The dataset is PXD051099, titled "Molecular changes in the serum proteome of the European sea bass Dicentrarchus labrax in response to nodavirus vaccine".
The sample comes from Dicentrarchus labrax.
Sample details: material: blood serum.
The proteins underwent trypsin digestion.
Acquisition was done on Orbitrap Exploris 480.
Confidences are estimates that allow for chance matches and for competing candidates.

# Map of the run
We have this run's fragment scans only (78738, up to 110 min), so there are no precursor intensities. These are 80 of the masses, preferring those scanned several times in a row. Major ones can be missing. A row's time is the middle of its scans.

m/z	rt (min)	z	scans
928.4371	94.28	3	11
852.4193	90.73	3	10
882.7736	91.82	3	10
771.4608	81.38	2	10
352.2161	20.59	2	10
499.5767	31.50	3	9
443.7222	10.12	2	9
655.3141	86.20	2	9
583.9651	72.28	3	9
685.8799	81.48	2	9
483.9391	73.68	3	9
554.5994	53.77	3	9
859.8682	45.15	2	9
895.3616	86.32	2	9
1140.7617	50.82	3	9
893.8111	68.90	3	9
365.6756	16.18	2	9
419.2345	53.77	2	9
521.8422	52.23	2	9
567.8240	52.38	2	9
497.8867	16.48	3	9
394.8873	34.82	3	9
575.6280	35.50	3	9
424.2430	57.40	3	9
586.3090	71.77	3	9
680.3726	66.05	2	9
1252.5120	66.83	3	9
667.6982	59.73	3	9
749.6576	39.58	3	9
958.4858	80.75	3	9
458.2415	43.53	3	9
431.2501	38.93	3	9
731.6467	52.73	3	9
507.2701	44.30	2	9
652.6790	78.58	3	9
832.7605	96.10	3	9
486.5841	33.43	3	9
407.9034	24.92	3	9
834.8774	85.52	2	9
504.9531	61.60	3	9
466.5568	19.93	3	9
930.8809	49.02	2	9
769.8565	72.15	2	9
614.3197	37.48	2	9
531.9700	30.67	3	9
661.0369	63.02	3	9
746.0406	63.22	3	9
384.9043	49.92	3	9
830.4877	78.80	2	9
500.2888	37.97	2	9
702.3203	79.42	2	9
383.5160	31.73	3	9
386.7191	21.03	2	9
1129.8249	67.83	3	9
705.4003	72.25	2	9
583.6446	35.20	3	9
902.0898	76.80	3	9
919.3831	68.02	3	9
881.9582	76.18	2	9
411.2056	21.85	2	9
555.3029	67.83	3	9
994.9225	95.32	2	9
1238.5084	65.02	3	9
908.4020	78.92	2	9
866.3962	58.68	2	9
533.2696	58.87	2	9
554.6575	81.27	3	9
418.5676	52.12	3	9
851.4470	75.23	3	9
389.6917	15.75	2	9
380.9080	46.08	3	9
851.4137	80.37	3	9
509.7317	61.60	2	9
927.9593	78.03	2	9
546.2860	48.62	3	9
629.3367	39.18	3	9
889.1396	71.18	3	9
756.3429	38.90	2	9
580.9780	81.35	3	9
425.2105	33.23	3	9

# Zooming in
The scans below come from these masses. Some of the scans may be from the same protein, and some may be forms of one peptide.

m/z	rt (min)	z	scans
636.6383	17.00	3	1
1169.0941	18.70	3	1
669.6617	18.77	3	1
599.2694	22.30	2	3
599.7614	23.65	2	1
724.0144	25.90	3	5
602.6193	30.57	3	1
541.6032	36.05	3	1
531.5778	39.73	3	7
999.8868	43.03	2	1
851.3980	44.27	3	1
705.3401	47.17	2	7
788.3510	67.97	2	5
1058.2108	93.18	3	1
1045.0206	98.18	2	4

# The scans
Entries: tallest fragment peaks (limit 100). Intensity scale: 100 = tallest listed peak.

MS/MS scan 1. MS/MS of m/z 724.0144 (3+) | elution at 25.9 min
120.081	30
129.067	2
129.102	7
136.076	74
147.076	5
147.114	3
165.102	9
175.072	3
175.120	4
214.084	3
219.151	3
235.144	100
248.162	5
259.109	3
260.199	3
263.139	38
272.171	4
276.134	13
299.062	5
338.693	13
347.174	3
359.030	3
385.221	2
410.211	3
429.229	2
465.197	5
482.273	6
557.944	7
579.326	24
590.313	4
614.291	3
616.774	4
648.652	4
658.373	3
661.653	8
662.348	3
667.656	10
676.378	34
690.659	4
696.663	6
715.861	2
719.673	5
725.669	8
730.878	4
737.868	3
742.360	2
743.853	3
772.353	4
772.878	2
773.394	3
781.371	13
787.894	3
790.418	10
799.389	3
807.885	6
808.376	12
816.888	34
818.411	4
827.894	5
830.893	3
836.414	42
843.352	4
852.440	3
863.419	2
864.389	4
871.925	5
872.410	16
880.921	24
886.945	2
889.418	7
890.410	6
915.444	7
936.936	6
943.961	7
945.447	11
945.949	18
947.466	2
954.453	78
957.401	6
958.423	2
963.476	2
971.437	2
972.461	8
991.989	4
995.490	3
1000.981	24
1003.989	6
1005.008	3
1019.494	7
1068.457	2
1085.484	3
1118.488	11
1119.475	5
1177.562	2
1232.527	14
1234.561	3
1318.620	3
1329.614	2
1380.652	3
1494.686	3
Shortlist:
- YVFQASRPSDGGDNPPPHTK: near certain
Interpreted peaks: 120.081: F immonium, 129.102: y1-18, 136.076: Y immonium, 147.114: y1, 235.144: a2, 248.162: y2, 263.139: b2, 276.134: internal-FQ, 338.693: y6(2+), 347.174: internal-FQA, 385.221: y3, 410.211: b3, 429.229: internal-PPPH, 482.273: y4, 579.326: y5, 658.373: y6-18, 676.378: y6, 737.868: y14(2+), 773.394: y7-17, 781.371: y15(2+), 790.418: y7, 807.885: y16-18(2+), 808.376: y16-17(2+), 816.888: y16(2+), 852.440: b7, 871.925: y17-18(2+), 872.410: y17-17(2+), 880.921: y17(2+), 945.447: y9-17, 945.949: y18-17(2+), 954.453: y18(2+), 995.490: y19-17(2+), 1003.989: y19(2+), 1019.494: y10, 1318.620: y13, 1494.686: b14

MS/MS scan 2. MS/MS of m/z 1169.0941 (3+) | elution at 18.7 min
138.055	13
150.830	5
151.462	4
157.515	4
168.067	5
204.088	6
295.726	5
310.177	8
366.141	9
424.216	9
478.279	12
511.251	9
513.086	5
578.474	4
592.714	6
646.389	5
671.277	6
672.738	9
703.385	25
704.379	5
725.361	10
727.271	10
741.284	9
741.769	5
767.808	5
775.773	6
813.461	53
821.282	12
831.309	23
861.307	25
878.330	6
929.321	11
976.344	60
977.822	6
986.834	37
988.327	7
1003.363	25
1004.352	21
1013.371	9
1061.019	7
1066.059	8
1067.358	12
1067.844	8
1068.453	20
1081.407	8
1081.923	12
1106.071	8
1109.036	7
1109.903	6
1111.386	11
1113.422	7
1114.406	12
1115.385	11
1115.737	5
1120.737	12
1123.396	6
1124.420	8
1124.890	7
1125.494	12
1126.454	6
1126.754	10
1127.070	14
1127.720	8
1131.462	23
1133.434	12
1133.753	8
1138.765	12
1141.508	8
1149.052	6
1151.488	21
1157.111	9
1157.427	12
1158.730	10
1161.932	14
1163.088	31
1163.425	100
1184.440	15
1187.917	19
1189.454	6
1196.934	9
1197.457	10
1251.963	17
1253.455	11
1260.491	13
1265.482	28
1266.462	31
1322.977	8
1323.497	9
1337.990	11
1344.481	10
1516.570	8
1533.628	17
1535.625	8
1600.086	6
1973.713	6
Shortlist:
- C(cam)GEERNDDHAC(cam)HC(cam)SEDC(cam)LEKGDC(cam)C(cam)SNYK: near certain
Interpreted peaks: 310.177: y2, 424.216: y3, 511.251: y4, 592.714: b10(2+), 671.277: y5, 672.738: b11(2+), 821.282: b13(2+), 831.309: y6, 861.307: b7, 929.321: b15(2+), 976.344: b8, 977.822: b16-18(2+), 986.834: b16(2+), 1003.363: y8, 1004.352: y16-17(2+), 1081.407: y17(2+), 1113.422: b9, 1114.406: b18-18(2+), 1123.396: b18(2+), 1131.462: y9, 1163.088: prec-18(3+), 1163.425: prec-17(3+), 1184.440: b10, 1187.917: b19(2+), 1196.934: y19(2+), 1251.963: b20(2+), 1260.491: y10, 1265.482: y20(2+), 1322.977: y21(2+), 1337.990: b22(2+), 1344.481: b11, 1516.570: y12-17, 1533.628: y12

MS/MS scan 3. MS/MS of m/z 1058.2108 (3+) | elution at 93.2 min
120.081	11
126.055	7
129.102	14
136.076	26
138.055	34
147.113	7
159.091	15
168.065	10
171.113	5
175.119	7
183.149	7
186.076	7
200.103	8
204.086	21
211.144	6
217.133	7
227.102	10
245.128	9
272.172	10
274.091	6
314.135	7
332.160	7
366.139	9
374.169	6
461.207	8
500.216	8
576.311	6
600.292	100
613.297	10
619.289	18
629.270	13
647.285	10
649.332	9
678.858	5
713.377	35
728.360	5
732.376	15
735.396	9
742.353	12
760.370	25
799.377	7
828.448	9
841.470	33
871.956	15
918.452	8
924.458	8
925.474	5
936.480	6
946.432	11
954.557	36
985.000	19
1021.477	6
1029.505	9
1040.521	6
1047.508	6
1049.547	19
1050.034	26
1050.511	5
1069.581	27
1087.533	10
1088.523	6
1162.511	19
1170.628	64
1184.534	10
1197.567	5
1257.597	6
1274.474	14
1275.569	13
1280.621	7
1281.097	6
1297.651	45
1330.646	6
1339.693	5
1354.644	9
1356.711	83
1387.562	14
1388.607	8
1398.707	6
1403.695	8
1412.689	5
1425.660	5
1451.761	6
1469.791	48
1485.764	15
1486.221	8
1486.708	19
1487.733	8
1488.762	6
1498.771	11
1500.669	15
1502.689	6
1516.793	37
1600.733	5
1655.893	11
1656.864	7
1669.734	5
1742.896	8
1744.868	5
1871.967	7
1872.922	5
Shortlist:
- QAPGKGLEWIAYISTASTPIYYSQSVQGR as its M+1 isotope: toss-up
Interpreted peaks: 136.076: Y immonium, 159.091: W immonium, 175.119: y1, 200.103: b2, 576.311: b11(2+), 649.332: y11(2+), 924.458: y8, 1087.533: y9, 1280.621: y11-17, 1297.651: y11, 1398.707: y12, 1744.868: y16

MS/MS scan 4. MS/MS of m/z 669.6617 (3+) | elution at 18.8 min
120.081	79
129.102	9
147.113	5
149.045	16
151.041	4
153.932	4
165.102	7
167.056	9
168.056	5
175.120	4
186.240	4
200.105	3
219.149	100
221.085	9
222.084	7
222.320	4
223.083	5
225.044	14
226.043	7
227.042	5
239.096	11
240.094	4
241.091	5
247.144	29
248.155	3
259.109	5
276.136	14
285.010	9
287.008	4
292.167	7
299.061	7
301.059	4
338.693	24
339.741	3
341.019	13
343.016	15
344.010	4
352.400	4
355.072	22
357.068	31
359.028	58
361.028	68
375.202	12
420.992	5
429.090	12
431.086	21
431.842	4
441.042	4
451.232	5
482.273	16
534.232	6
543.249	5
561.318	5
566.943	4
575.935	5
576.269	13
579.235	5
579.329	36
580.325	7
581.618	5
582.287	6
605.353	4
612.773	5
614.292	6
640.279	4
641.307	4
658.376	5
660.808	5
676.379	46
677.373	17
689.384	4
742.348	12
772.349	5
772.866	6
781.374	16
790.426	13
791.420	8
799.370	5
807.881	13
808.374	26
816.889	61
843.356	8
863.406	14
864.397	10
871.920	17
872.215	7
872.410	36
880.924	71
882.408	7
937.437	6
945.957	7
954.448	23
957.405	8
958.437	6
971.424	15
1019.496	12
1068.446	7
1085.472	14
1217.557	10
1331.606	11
Compared with scan 1, this peptide measures about 163.06 Da lighter. Recurring here: scan 1's y6, y6(2+), y7, y10, y15(2+), y16(2+), y17(2+) and y18(2+). Shifted by that mass: scan 1's b7 to 689.384 (b6 here), b14 to 1331.606 (b13 here).
Shortlist:
- VFQASRPSDGGDNPPPHTK: near certain
Interpreted peaks: 120.081: F immonium, 129.102: y1-18, 147.113: y1, 200.105: internal-QA, 219.149: a2, 247.144: b2, 276.136: internal-FQ, 292.167: internal-PPP, 338.693: y6(2+), 375.202: b3, 482.273: y4, 543.249: b11-17(2+), 561.318: y5-18, 579.329: y5, 658.376: y6-18, 676.379: y6, 689.384: b6, 772.866: y15-17(2+), 781.374: y15(2+), 790.426: y7, 807.881: y16-18(2+), 808.374: y16-17(2+), 816.889: y16(2+), 871.920: y17-18(2+), 872.410: y17-17(2+), 880.924: y17(2+), 945.957: y18-17(2+), 954.448: y18(2+), 1019.496: y10, 1217.557: b12, 1331.606: b13

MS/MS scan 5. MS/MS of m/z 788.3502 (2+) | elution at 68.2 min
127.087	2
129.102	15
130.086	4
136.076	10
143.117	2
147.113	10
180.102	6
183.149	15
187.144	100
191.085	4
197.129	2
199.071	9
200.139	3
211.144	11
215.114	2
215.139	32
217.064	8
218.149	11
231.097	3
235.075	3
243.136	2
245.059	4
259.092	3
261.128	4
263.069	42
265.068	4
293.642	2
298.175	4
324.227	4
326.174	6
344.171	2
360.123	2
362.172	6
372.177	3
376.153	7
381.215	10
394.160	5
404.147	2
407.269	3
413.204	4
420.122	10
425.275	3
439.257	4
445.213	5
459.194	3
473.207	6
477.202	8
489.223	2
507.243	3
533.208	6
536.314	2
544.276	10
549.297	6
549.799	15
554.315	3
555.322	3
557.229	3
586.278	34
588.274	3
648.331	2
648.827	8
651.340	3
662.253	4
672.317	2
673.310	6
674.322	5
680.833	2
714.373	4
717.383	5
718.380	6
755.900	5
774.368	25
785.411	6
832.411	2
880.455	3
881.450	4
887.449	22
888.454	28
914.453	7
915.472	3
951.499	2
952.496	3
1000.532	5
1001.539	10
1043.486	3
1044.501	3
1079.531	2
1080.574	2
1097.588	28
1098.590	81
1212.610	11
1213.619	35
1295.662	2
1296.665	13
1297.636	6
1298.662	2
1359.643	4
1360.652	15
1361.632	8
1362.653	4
Shortlist:
- C(pyrocam)FELEEAKPPGC(cam)R: toss-up
Interpreted peaks: 420.122: b3, 489.223: y4, 533.208: b4, 586.278: y5, 662.253: b5, 714.373: y6, 785.411: y7, 914.453: y8

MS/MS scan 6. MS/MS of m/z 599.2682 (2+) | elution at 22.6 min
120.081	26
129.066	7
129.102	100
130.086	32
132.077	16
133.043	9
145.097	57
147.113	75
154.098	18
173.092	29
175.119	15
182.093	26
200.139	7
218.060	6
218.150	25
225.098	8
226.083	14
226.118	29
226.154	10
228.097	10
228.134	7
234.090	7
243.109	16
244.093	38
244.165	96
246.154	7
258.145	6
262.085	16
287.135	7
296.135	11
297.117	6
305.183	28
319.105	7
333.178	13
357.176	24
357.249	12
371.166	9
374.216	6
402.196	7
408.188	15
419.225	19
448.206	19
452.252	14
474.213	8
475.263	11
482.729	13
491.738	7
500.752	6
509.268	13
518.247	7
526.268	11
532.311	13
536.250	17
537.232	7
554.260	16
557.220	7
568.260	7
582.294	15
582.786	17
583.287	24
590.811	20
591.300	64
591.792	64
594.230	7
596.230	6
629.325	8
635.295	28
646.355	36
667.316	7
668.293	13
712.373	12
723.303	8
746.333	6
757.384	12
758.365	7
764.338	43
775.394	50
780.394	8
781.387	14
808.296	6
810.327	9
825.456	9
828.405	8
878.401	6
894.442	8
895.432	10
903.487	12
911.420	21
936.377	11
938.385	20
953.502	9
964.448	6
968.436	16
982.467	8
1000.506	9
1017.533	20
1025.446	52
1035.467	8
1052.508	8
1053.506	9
Shortlist:
- TAGGFEC(cam)TQAR: near certain
Interpreted peaks: 120.081: F immonium, 133.043: C(cam) immonium, 145.097: a2, 173.092: b2, 175.119: y1, 246.154: y2, 287.135: b4, 374.216: y3, 475.263: y4, 635.295: y5, 746.333: y6-18, 764.338: y6, 968.436: y8, 1025.446: y9

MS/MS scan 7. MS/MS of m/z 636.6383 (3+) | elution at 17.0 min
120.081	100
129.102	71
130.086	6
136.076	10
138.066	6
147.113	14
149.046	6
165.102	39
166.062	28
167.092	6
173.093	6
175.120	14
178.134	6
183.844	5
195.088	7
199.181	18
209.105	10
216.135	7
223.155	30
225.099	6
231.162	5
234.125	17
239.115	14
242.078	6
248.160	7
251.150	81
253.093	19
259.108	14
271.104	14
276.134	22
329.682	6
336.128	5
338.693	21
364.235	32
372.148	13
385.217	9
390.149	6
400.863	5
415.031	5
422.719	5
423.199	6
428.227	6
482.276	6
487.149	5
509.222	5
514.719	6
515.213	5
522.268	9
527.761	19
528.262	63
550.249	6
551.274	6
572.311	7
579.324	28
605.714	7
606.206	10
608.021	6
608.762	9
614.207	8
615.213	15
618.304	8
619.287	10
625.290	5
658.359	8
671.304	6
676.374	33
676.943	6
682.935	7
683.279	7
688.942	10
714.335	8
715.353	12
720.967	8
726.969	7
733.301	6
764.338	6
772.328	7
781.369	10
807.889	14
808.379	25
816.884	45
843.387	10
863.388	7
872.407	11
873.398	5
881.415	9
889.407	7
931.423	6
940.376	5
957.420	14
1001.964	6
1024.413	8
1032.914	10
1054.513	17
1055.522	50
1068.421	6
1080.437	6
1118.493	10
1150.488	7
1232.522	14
Against scan 4, the neutral mass is about 99.07 Da lighter. Recurring here: that scan's y1, y4, y5, y6, y6(2+), y15(2+) and y16(2+). Shifted by that mass: that scan's b3 to 276.134 (b2 here), b12 to 1118.493 (b11 here), b13 to 1232.522 (b12 here).
Shortlist:
- FQASRPSDGGDNPPPHTK: near certain
Interpreted peaks: 120.081: F immonium, 129.102: y1-18, 130.086: y1-17, 147.113: y1, 248.160: y2, 259.108: b2-17, 276.134: b2, 329.682: y6-18(2+), 338.693: y6(2+), 385.217: y3, 428.227: internal-SRPS, 482.276: y4, 579.324: y5, 658.359: y6-18, 676.374: y6, 781.369: y15(2+), 807.889: y16-18(2+), 808.379: y16-17(2+), 816.884: y16(2+), 872.407: b8-17, 881.415: b17(2+), 889.407: b8, 1118.493: b11, 1232.522: b12

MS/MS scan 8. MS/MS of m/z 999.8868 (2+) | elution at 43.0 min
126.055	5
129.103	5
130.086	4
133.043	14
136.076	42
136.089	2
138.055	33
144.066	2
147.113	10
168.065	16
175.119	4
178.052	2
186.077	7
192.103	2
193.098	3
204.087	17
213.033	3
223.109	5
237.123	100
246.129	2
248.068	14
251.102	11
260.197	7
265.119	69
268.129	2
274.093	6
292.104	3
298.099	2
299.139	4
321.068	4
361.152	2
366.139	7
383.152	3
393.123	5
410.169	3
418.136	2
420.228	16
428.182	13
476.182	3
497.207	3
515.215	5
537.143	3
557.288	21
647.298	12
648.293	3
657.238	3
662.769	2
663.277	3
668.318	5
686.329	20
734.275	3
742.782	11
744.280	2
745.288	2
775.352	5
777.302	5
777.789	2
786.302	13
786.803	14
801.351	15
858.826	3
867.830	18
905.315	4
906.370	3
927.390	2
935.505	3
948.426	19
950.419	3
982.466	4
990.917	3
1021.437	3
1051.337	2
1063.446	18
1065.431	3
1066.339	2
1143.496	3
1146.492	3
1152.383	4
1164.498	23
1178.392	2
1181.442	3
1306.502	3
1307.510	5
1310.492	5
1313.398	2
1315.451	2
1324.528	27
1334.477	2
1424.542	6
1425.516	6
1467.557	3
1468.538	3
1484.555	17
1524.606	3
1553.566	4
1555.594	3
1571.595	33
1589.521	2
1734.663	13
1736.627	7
Shortlist:
- TYYSC(cam)C(cam)TDFDEHC(cam)LK: near certain
Interpreted peaks: 129.103: y1-18, 130.086: y1-17, 133.043: C(cam) immonium, 136.076: Y immonium, 147.113: y1, 223.109: internal-YS-28, 237.123: a2, 248.068: internal-SC(cam), 251.102: internal-YS, 260.197: y2, 265.119: b2, 298.099: internal-HC(cam), 321.068: internal-C(cam)C(cam), 410.169: b3-18, 420.228: y3, 428.182: b3, 497.207: b4-18, 515.215: b4, 537.143: internal-C(cam)C(cam)TD, 557.288: y4, 657.238: b5-18, 662.769: y10(2+), 668.318: y5-18, 686.329: y5, 734.275: y11-17(2+), 742.782: y11(2+), 777.302: y12-18(2+), 777.789: y12-17(2+), 786.302: y12(2+), 786.803: y12(2+) M+1, 801.351: y6, 858.826: y13-18(2+), 867.830: y13(2+), 948.426: y7, 1051.337: b8, 1063.446: y8, 1146.492: y9-18, 1164.498: y9, 1306.502: y10-18, 1307.510: y10-17, 1324.528: y10, 1484.555: y11, 1553.566: y12-18, 1571.595: y12, 1734.663: y13

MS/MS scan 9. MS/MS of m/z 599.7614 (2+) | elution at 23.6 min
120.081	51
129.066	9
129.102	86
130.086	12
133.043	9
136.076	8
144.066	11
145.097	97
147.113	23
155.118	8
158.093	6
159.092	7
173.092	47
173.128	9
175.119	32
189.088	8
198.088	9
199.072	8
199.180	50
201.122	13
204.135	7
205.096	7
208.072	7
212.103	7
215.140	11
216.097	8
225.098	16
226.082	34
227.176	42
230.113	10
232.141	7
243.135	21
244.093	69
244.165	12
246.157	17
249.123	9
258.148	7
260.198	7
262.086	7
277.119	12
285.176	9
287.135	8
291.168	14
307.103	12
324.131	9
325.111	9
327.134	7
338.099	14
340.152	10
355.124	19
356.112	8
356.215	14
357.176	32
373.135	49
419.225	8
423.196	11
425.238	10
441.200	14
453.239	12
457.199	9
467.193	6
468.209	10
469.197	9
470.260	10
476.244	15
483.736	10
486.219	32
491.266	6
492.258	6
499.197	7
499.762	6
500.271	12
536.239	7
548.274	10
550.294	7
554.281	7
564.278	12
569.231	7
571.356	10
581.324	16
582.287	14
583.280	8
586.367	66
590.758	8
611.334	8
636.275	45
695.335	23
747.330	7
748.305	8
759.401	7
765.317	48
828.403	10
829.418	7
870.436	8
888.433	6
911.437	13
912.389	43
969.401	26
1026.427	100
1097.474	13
Relative to scan 6, this peptide measures about 0.99 Da heavier. The peaks in common include scan 6's b2, b4, y1 and y2. Moved by the same mass: that scan's y4 to 476.244, y5 to 636.275, y6 to 765.317, y8 to 969.401, y9 to 1026.427.
Shortlist:
- TAGGFEC(cam)TQ(deam)AR: near certain
Interpreted peaks: 120.081: F immonium, 133.043: C(cam) immonium, 145.097: a2, 158.093: y1-17, 173.092: b2, 175.119: y1, 212.103: b3-18, 230.113: b3, 246.157: y2, 287.135: b4, 476.244: y4, 590.758: prec-18(2+), 636.275: y5, 748.305: y6-17, 765.317: y6, 912.389: y7, 969.401: y8, 1026.427: y9, 1097.474: y10

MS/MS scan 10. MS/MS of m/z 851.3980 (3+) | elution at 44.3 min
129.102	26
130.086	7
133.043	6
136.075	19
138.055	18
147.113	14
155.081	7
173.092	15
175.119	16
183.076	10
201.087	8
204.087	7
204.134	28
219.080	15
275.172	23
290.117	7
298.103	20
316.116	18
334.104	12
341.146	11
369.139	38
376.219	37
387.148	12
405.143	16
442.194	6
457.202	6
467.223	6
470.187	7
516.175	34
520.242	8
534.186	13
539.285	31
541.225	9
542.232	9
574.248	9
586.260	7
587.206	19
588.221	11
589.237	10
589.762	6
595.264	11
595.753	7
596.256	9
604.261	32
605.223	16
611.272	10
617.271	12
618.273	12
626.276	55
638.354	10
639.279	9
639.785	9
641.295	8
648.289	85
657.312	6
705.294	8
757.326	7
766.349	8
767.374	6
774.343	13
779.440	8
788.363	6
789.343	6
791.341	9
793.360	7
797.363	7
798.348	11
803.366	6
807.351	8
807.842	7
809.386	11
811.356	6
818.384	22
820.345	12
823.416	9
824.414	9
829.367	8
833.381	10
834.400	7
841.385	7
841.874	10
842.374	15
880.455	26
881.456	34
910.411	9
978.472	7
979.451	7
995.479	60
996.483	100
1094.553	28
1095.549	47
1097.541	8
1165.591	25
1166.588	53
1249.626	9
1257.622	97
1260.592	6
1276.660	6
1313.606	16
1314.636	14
Shortlist: none found
A peptide near this m/z would explain some peaks: EADAM(ox)AVDGGQVYTAGK/2 at m/z 849.88, with 147.113: y1, 201.087: b2, 204.134: y2, 275.172: y3, 316.116: b3, 376.219: y4, 387.148: b4, 534.186: b5, 539.285: y5, 605.223: b6, 638.354: y6, 880.455: y9, 995.479: y10, 1094.553: y11, 1165.591: y12

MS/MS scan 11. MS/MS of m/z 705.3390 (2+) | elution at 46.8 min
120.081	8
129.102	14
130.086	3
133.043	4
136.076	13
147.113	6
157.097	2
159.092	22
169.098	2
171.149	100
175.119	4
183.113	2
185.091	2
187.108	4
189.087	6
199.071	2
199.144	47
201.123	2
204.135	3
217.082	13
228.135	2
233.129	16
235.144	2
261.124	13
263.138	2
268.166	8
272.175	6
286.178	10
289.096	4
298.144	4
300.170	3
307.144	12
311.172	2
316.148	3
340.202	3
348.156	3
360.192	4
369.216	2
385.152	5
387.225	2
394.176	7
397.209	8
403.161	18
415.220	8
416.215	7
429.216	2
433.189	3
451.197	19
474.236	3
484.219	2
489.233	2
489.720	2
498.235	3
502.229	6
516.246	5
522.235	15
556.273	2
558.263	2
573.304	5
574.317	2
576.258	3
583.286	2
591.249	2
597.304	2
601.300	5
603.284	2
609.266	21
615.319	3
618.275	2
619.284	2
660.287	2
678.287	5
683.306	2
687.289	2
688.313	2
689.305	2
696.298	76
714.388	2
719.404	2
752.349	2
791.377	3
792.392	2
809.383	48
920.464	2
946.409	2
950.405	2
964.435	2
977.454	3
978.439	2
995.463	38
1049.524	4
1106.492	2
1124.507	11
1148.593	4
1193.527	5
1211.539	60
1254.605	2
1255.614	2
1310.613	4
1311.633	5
Shortlist:
- VVSEWISSAGSC(cam)K: near certain
Interpreted peaks: 129.102: y1-18, 130.086: y1-17, 133.043: C(cam) immonium, 147.113: y1, 159.092: W immonium, 169.098: internal-VS-18, 171.149: a2, 183.113: internal-IS-18, 187.108: internal-VS, 189.087: internal-SE-28, 199.071: internal-SE-18, 199.144: b2, 201.123: internal-IS, 217.082: internal-SE, 268.166: b3-18, 272.175: internal-WI-28, 286.178: b3, 300.170: internal-WI, 307.144: y2, 316.148: internal-VSE, 385.152: internal-SEW-18, 387.225: a4, 394.176: y3, 397.209: b4-18, 403.161: internal-SEW, 415.220: b4, 429.216: internal-EWI, 433.189: y4-18, 451.197: y4, 474.236: internal-WISS, 489.233: y9-18(2+), 489.720: y9-17(2+), 498.235: y9(2+), 502.229: internal-VSEW, 516.246: internal-SEWI, 522.235: y5, 573.304: a5, 583.286: b5-18, 601.300: b5, 609.266: y6, 678.287: y7-18, 696.298: y7, 714.388: b6, 791.377: y8-18, 809.383: y8, 977.454: y9-18, 978.439: y9-17, 995.463: y9, 1106.492: y10-18, 1124.507: y10, 1193.527: y11-18, 1211.539: y11, 1310.613: y12

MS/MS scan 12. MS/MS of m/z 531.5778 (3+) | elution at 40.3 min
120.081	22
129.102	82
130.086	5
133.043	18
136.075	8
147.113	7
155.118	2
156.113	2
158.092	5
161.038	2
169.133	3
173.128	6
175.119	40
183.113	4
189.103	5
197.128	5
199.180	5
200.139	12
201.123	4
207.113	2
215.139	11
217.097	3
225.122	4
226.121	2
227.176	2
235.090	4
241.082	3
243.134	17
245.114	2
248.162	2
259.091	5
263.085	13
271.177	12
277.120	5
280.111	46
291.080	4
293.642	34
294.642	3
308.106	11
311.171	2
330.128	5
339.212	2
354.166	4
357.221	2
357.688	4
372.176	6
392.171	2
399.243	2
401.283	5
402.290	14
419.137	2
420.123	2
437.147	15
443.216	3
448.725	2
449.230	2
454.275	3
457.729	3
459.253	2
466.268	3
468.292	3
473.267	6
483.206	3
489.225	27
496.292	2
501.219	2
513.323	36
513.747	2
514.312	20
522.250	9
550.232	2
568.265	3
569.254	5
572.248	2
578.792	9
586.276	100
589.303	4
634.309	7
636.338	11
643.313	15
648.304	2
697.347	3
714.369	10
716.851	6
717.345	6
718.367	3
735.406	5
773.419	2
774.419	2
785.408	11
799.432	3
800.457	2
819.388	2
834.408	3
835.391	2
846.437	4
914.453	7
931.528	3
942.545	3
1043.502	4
Shortlist:
- C(cam)FELEEAKPPGC(cam)R: near certain
Interpreted peaks: 120.081: F immonium, 133.043: a1, 158.092: y1-17, 175.119: y1, 200.139: internal-AK, 215.139: internal-EL-28, 225.122: internal-EL-18, 241.082: internal-EE-18, 243.134: internal-EL, 245.114: y4(2+), 259.091: internal-EE, 277.120: internal-FE, 280.111: a2, 293.642: y5(2+), 308.106: b2, 330.128: internal-EEA, 354.166: internal-ELE-18, 357.688: y6(2+), 372.176: internal-ELE, 392.171: y3, 419.137: b3-18, 437.147: b3, 443.216: internal-LEEA, 448.725: y8-18(2+), 449.230: y8-18(2+) M+1, 457.729: y8(2+), 489.225: y4, 501.219: internal-ELEE, 522.250: y9(2+), 550.232: b4, 569.254: y5-17, 578.792: y10(2+), 586.276: y5, 634.309: y11-18(2+), 643.313: y11(2+), 697.347: y6-17, 714.369: y6, 716.851: y12(2+), 785.408: y7, 914.453: y8, 1043.502: y9

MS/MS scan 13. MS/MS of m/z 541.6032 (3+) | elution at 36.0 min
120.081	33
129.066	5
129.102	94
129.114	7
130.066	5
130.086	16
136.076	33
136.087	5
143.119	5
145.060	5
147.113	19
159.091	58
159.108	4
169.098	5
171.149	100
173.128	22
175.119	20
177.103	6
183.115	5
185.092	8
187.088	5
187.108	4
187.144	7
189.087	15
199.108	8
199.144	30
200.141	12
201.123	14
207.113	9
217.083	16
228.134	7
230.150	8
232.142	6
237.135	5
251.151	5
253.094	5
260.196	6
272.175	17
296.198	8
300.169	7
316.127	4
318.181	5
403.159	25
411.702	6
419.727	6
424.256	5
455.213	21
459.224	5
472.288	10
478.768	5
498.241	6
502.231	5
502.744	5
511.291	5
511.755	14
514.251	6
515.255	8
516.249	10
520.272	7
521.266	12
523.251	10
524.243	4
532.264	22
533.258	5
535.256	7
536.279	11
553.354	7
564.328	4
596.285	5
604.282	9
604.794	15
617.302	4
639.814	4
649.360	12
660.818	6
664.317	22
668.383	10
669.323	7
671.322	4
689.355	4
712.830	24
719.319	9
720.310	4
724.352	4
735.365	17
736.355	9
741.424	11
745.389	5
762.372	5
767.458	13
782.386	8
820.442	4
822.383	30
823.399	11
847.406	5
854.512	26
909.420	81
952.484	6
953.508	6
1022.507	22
Compared with scan 11, this peptide measures about 213.12 Da heavier. Shared peaks include scan 11's b2. Moved by the same mass: scan 11's y2 to 520.272 (y4 here), y4 to 664.317 (y6 here), y5 to 735.365 (y7 here), y6 to 822.383 (y8 here), y7 to 909.420 (y9 here).
Shortlist:
- VVSEWISSAGSC(cam)KGR: near certain
Interpreted peaks: 129.114: R immonium, 159.091: W immonium, 171.149: a2, 175.119: y1, 199.144: b2, 232.142: y2, 403.159: internal-SEW, 411.702: y8(2+), 455.213: y9(2+), 502.231: internal-VSEW, 502.744: y10-18(2+), 511.755: y10(2+), 516.249: internal-SEWI, 520.272: y4, 596.285: y11-17(2+), 604.794: y11(2+), 664.317: y6, 669.323: y12(2+), 712.830: y13(2+), 735.365: y7, 762.372: y14(2+), 822.383: y8, 909.420: y9, 1022.507: y10

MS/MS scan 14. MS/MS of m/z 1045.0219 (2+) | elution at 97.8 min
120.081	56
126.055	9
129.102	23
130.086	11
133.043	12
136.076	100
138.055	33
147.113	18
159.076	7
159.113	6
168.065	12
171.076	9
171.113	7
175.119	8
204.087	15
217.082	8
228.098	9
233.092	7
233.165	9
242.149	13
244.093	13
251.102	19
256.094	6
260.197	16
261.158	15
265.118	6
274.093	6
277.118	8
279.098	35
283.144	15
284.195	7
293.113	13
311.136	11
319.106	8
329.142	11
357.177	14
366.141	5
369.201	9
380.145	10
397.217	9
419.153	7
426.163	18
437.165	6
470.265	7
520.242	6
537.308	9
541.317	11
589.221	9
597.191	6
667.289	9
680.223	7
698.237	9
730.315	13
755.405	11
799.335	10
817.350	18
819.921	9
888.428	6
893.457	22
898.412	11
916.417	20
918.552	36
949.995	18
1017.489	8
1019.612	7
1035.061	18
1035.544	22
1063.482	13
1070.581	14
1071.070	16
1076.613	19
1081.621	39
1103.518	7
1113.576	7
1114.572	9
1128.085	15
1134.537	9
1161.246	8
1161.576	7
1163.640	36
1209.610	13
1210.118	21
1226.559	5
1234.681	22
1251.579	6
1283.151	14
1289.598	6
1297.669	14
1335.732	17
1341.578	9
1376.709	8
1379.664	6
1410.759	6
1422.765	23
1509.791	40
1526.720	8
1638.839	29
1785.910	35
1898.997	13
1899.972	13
Shortlist: unassigned

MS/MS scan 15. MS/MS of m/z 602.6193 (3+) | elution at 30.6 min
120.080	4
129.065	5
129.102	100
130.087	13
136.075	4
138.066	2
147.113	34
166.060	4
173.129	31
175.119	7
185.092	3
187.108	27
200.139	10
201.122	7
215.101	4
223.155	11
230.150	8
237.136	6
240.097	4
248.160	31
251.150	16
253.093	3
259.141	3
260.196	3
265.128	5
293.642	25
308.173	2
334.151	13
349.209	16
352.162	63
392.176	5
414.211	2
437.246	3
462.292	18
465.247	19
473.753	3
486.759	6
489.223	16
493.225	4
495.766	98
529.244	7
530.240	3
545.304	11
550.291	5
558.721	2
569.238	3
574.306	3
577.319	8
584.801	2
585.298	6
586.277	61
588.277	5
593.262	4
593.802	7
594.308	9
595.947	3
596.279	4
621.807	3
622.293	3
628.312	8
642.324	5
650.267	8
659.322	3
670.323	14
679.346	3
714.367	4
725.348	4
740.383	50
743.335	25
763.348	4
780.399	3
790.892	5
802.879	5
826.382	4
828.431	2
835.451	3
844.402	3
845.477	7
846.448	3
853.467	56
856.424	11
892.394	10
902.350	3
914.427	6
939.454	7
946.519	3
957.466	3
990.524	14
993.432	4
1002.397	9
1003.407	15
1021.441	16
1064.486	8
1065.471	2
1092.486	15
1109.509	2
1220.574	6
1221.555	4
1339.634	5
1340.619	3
Against scan 12, this peptide measures about 213.12 Da heavier. Recurring here: that scan's y1, y3, y4, y5, y5(2+) and y6. Shifted by that mass: that scan's b3 to 650.267 (b5 here), b4 to 763.348 (b6 here).
Shortlist:
- GRC(cam)FELEEAKPPGC(cam)R: near certain
Interpreted peaks: 120.080: F immonium, 175.119: y1, 293.642: y5(2+), 392.176: y3, 489.223: y4, 586.277: y5, 650.267: b5, 659.322: b11(2+), 714.367: y6, 763.348: b6, 892.394: b7, 1021.441: b8, 1064.486: a9, 1092.486: b9, 1220.574: b10

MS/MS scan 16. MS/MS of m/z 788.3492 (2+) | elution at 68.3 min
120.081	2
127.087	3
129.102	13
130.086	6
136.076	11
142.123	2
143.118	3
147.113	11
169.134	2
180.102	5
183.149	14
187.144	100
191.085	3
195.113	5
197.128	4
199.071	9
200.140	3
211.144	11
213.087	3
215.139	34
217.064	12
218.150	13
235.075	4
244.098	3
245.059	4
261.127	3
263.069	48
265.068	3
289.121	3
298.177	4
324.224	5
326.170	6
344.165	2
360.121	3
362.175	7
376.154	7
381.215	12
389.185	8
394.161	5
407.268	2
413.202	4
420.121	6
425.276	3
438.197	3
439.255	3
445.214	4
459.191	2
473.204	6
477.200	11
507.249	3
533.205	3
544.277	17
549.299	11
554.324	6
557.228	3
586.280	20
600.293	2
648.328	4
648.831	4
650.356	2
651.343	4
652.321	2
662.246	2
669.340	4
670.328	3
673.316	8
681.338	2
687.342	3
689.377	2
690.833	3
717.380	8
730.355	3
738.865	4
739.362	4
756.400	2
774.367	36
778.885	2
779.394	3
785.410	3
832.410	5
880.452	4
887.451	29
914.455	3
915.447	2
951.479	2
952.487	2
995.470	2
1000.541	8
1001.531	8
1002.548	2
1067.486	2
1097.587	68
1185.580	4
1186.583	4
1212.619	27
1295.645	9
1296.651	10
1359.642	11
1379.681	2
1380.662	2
Shortlist: unassigned

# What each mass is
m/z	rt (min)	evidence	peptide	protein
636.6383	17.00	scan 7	FQASRPSDGGDNPPPHTK	SMB domain-containing protein (A0A8C4NZ37)
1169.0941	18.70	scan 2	C(cam)GEERNDDHAC(cam)HC(cam)SEDC(cam)LEKGDC(cam)C(cam)SNYK	SMB domain-containing protein (A0A8C4NZ37)
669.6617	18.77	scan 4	VFQASRPSDGGDNPPPHTK	SMB domain-containing protein (A0A8C4NZ37)
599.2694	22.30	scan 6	TAGGFEC(cam)TQAR	SMB domain-containing protein (A0A8C4NZ37)
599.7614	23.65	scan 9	TAGGFEC(cam)TQ(deam)AR	SMB domain-containing protein (A0A8C4NZ37)
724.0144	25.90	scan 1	YVFQASRPSDGGDNPPPHTK	SMB domain-containing protein (A0A8C4NZ37)
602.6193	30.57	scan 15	GRC(cam)FELEEAKPPGC(cam)R	SMB domain-containing protein (A0A8C4NZ37)
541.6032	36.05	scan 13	VVSEWISSAGSC(cam)KGR	SMB domain-containing protein (A0A8C4NZ37)
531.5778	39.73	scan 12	C(cam)FELEEAKPPGC(cam)R	SMB domain-containing protein (A0A8C4NZ37)
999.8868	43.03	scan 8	TYYSC(cam)C(cam)TDFDEHC(cam)LK	SMB domain-containing protein (A0A8C4NZ37)
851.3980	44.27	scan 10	unassigned	-
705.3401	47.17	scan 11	VVSEWISSAGSC(cam)K	SMB domain-containing protein (A0A8C4NZ37)
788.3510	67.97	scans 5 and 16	C(pyrocam)FELEEAKPPGC(cam)R (only a guess)	SMB domain-containing protein (A0A8C4NZ37), if the peptide is right
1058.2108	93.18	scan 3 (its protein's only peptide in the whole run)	QAPGKGLEWIAYISTASTPIYYSQSVQGR as its M+1 isotope (uncertain)	Immunoglobulin heavy variable 6-1 (A0A8P4G231), if the peptide is right (rests on one peptide)
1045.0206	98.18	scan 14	unassigned	-

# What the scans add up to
- Scans 1, 2, 4, 6, 7, 8, 9, 11, 12, 13 and 15: 10 peptides of SMB domain-containing protein (A0A8C4NZ37). These scans cover residues 107-154 and 161-214 of its 940 residues. Scan 5 may belong here too.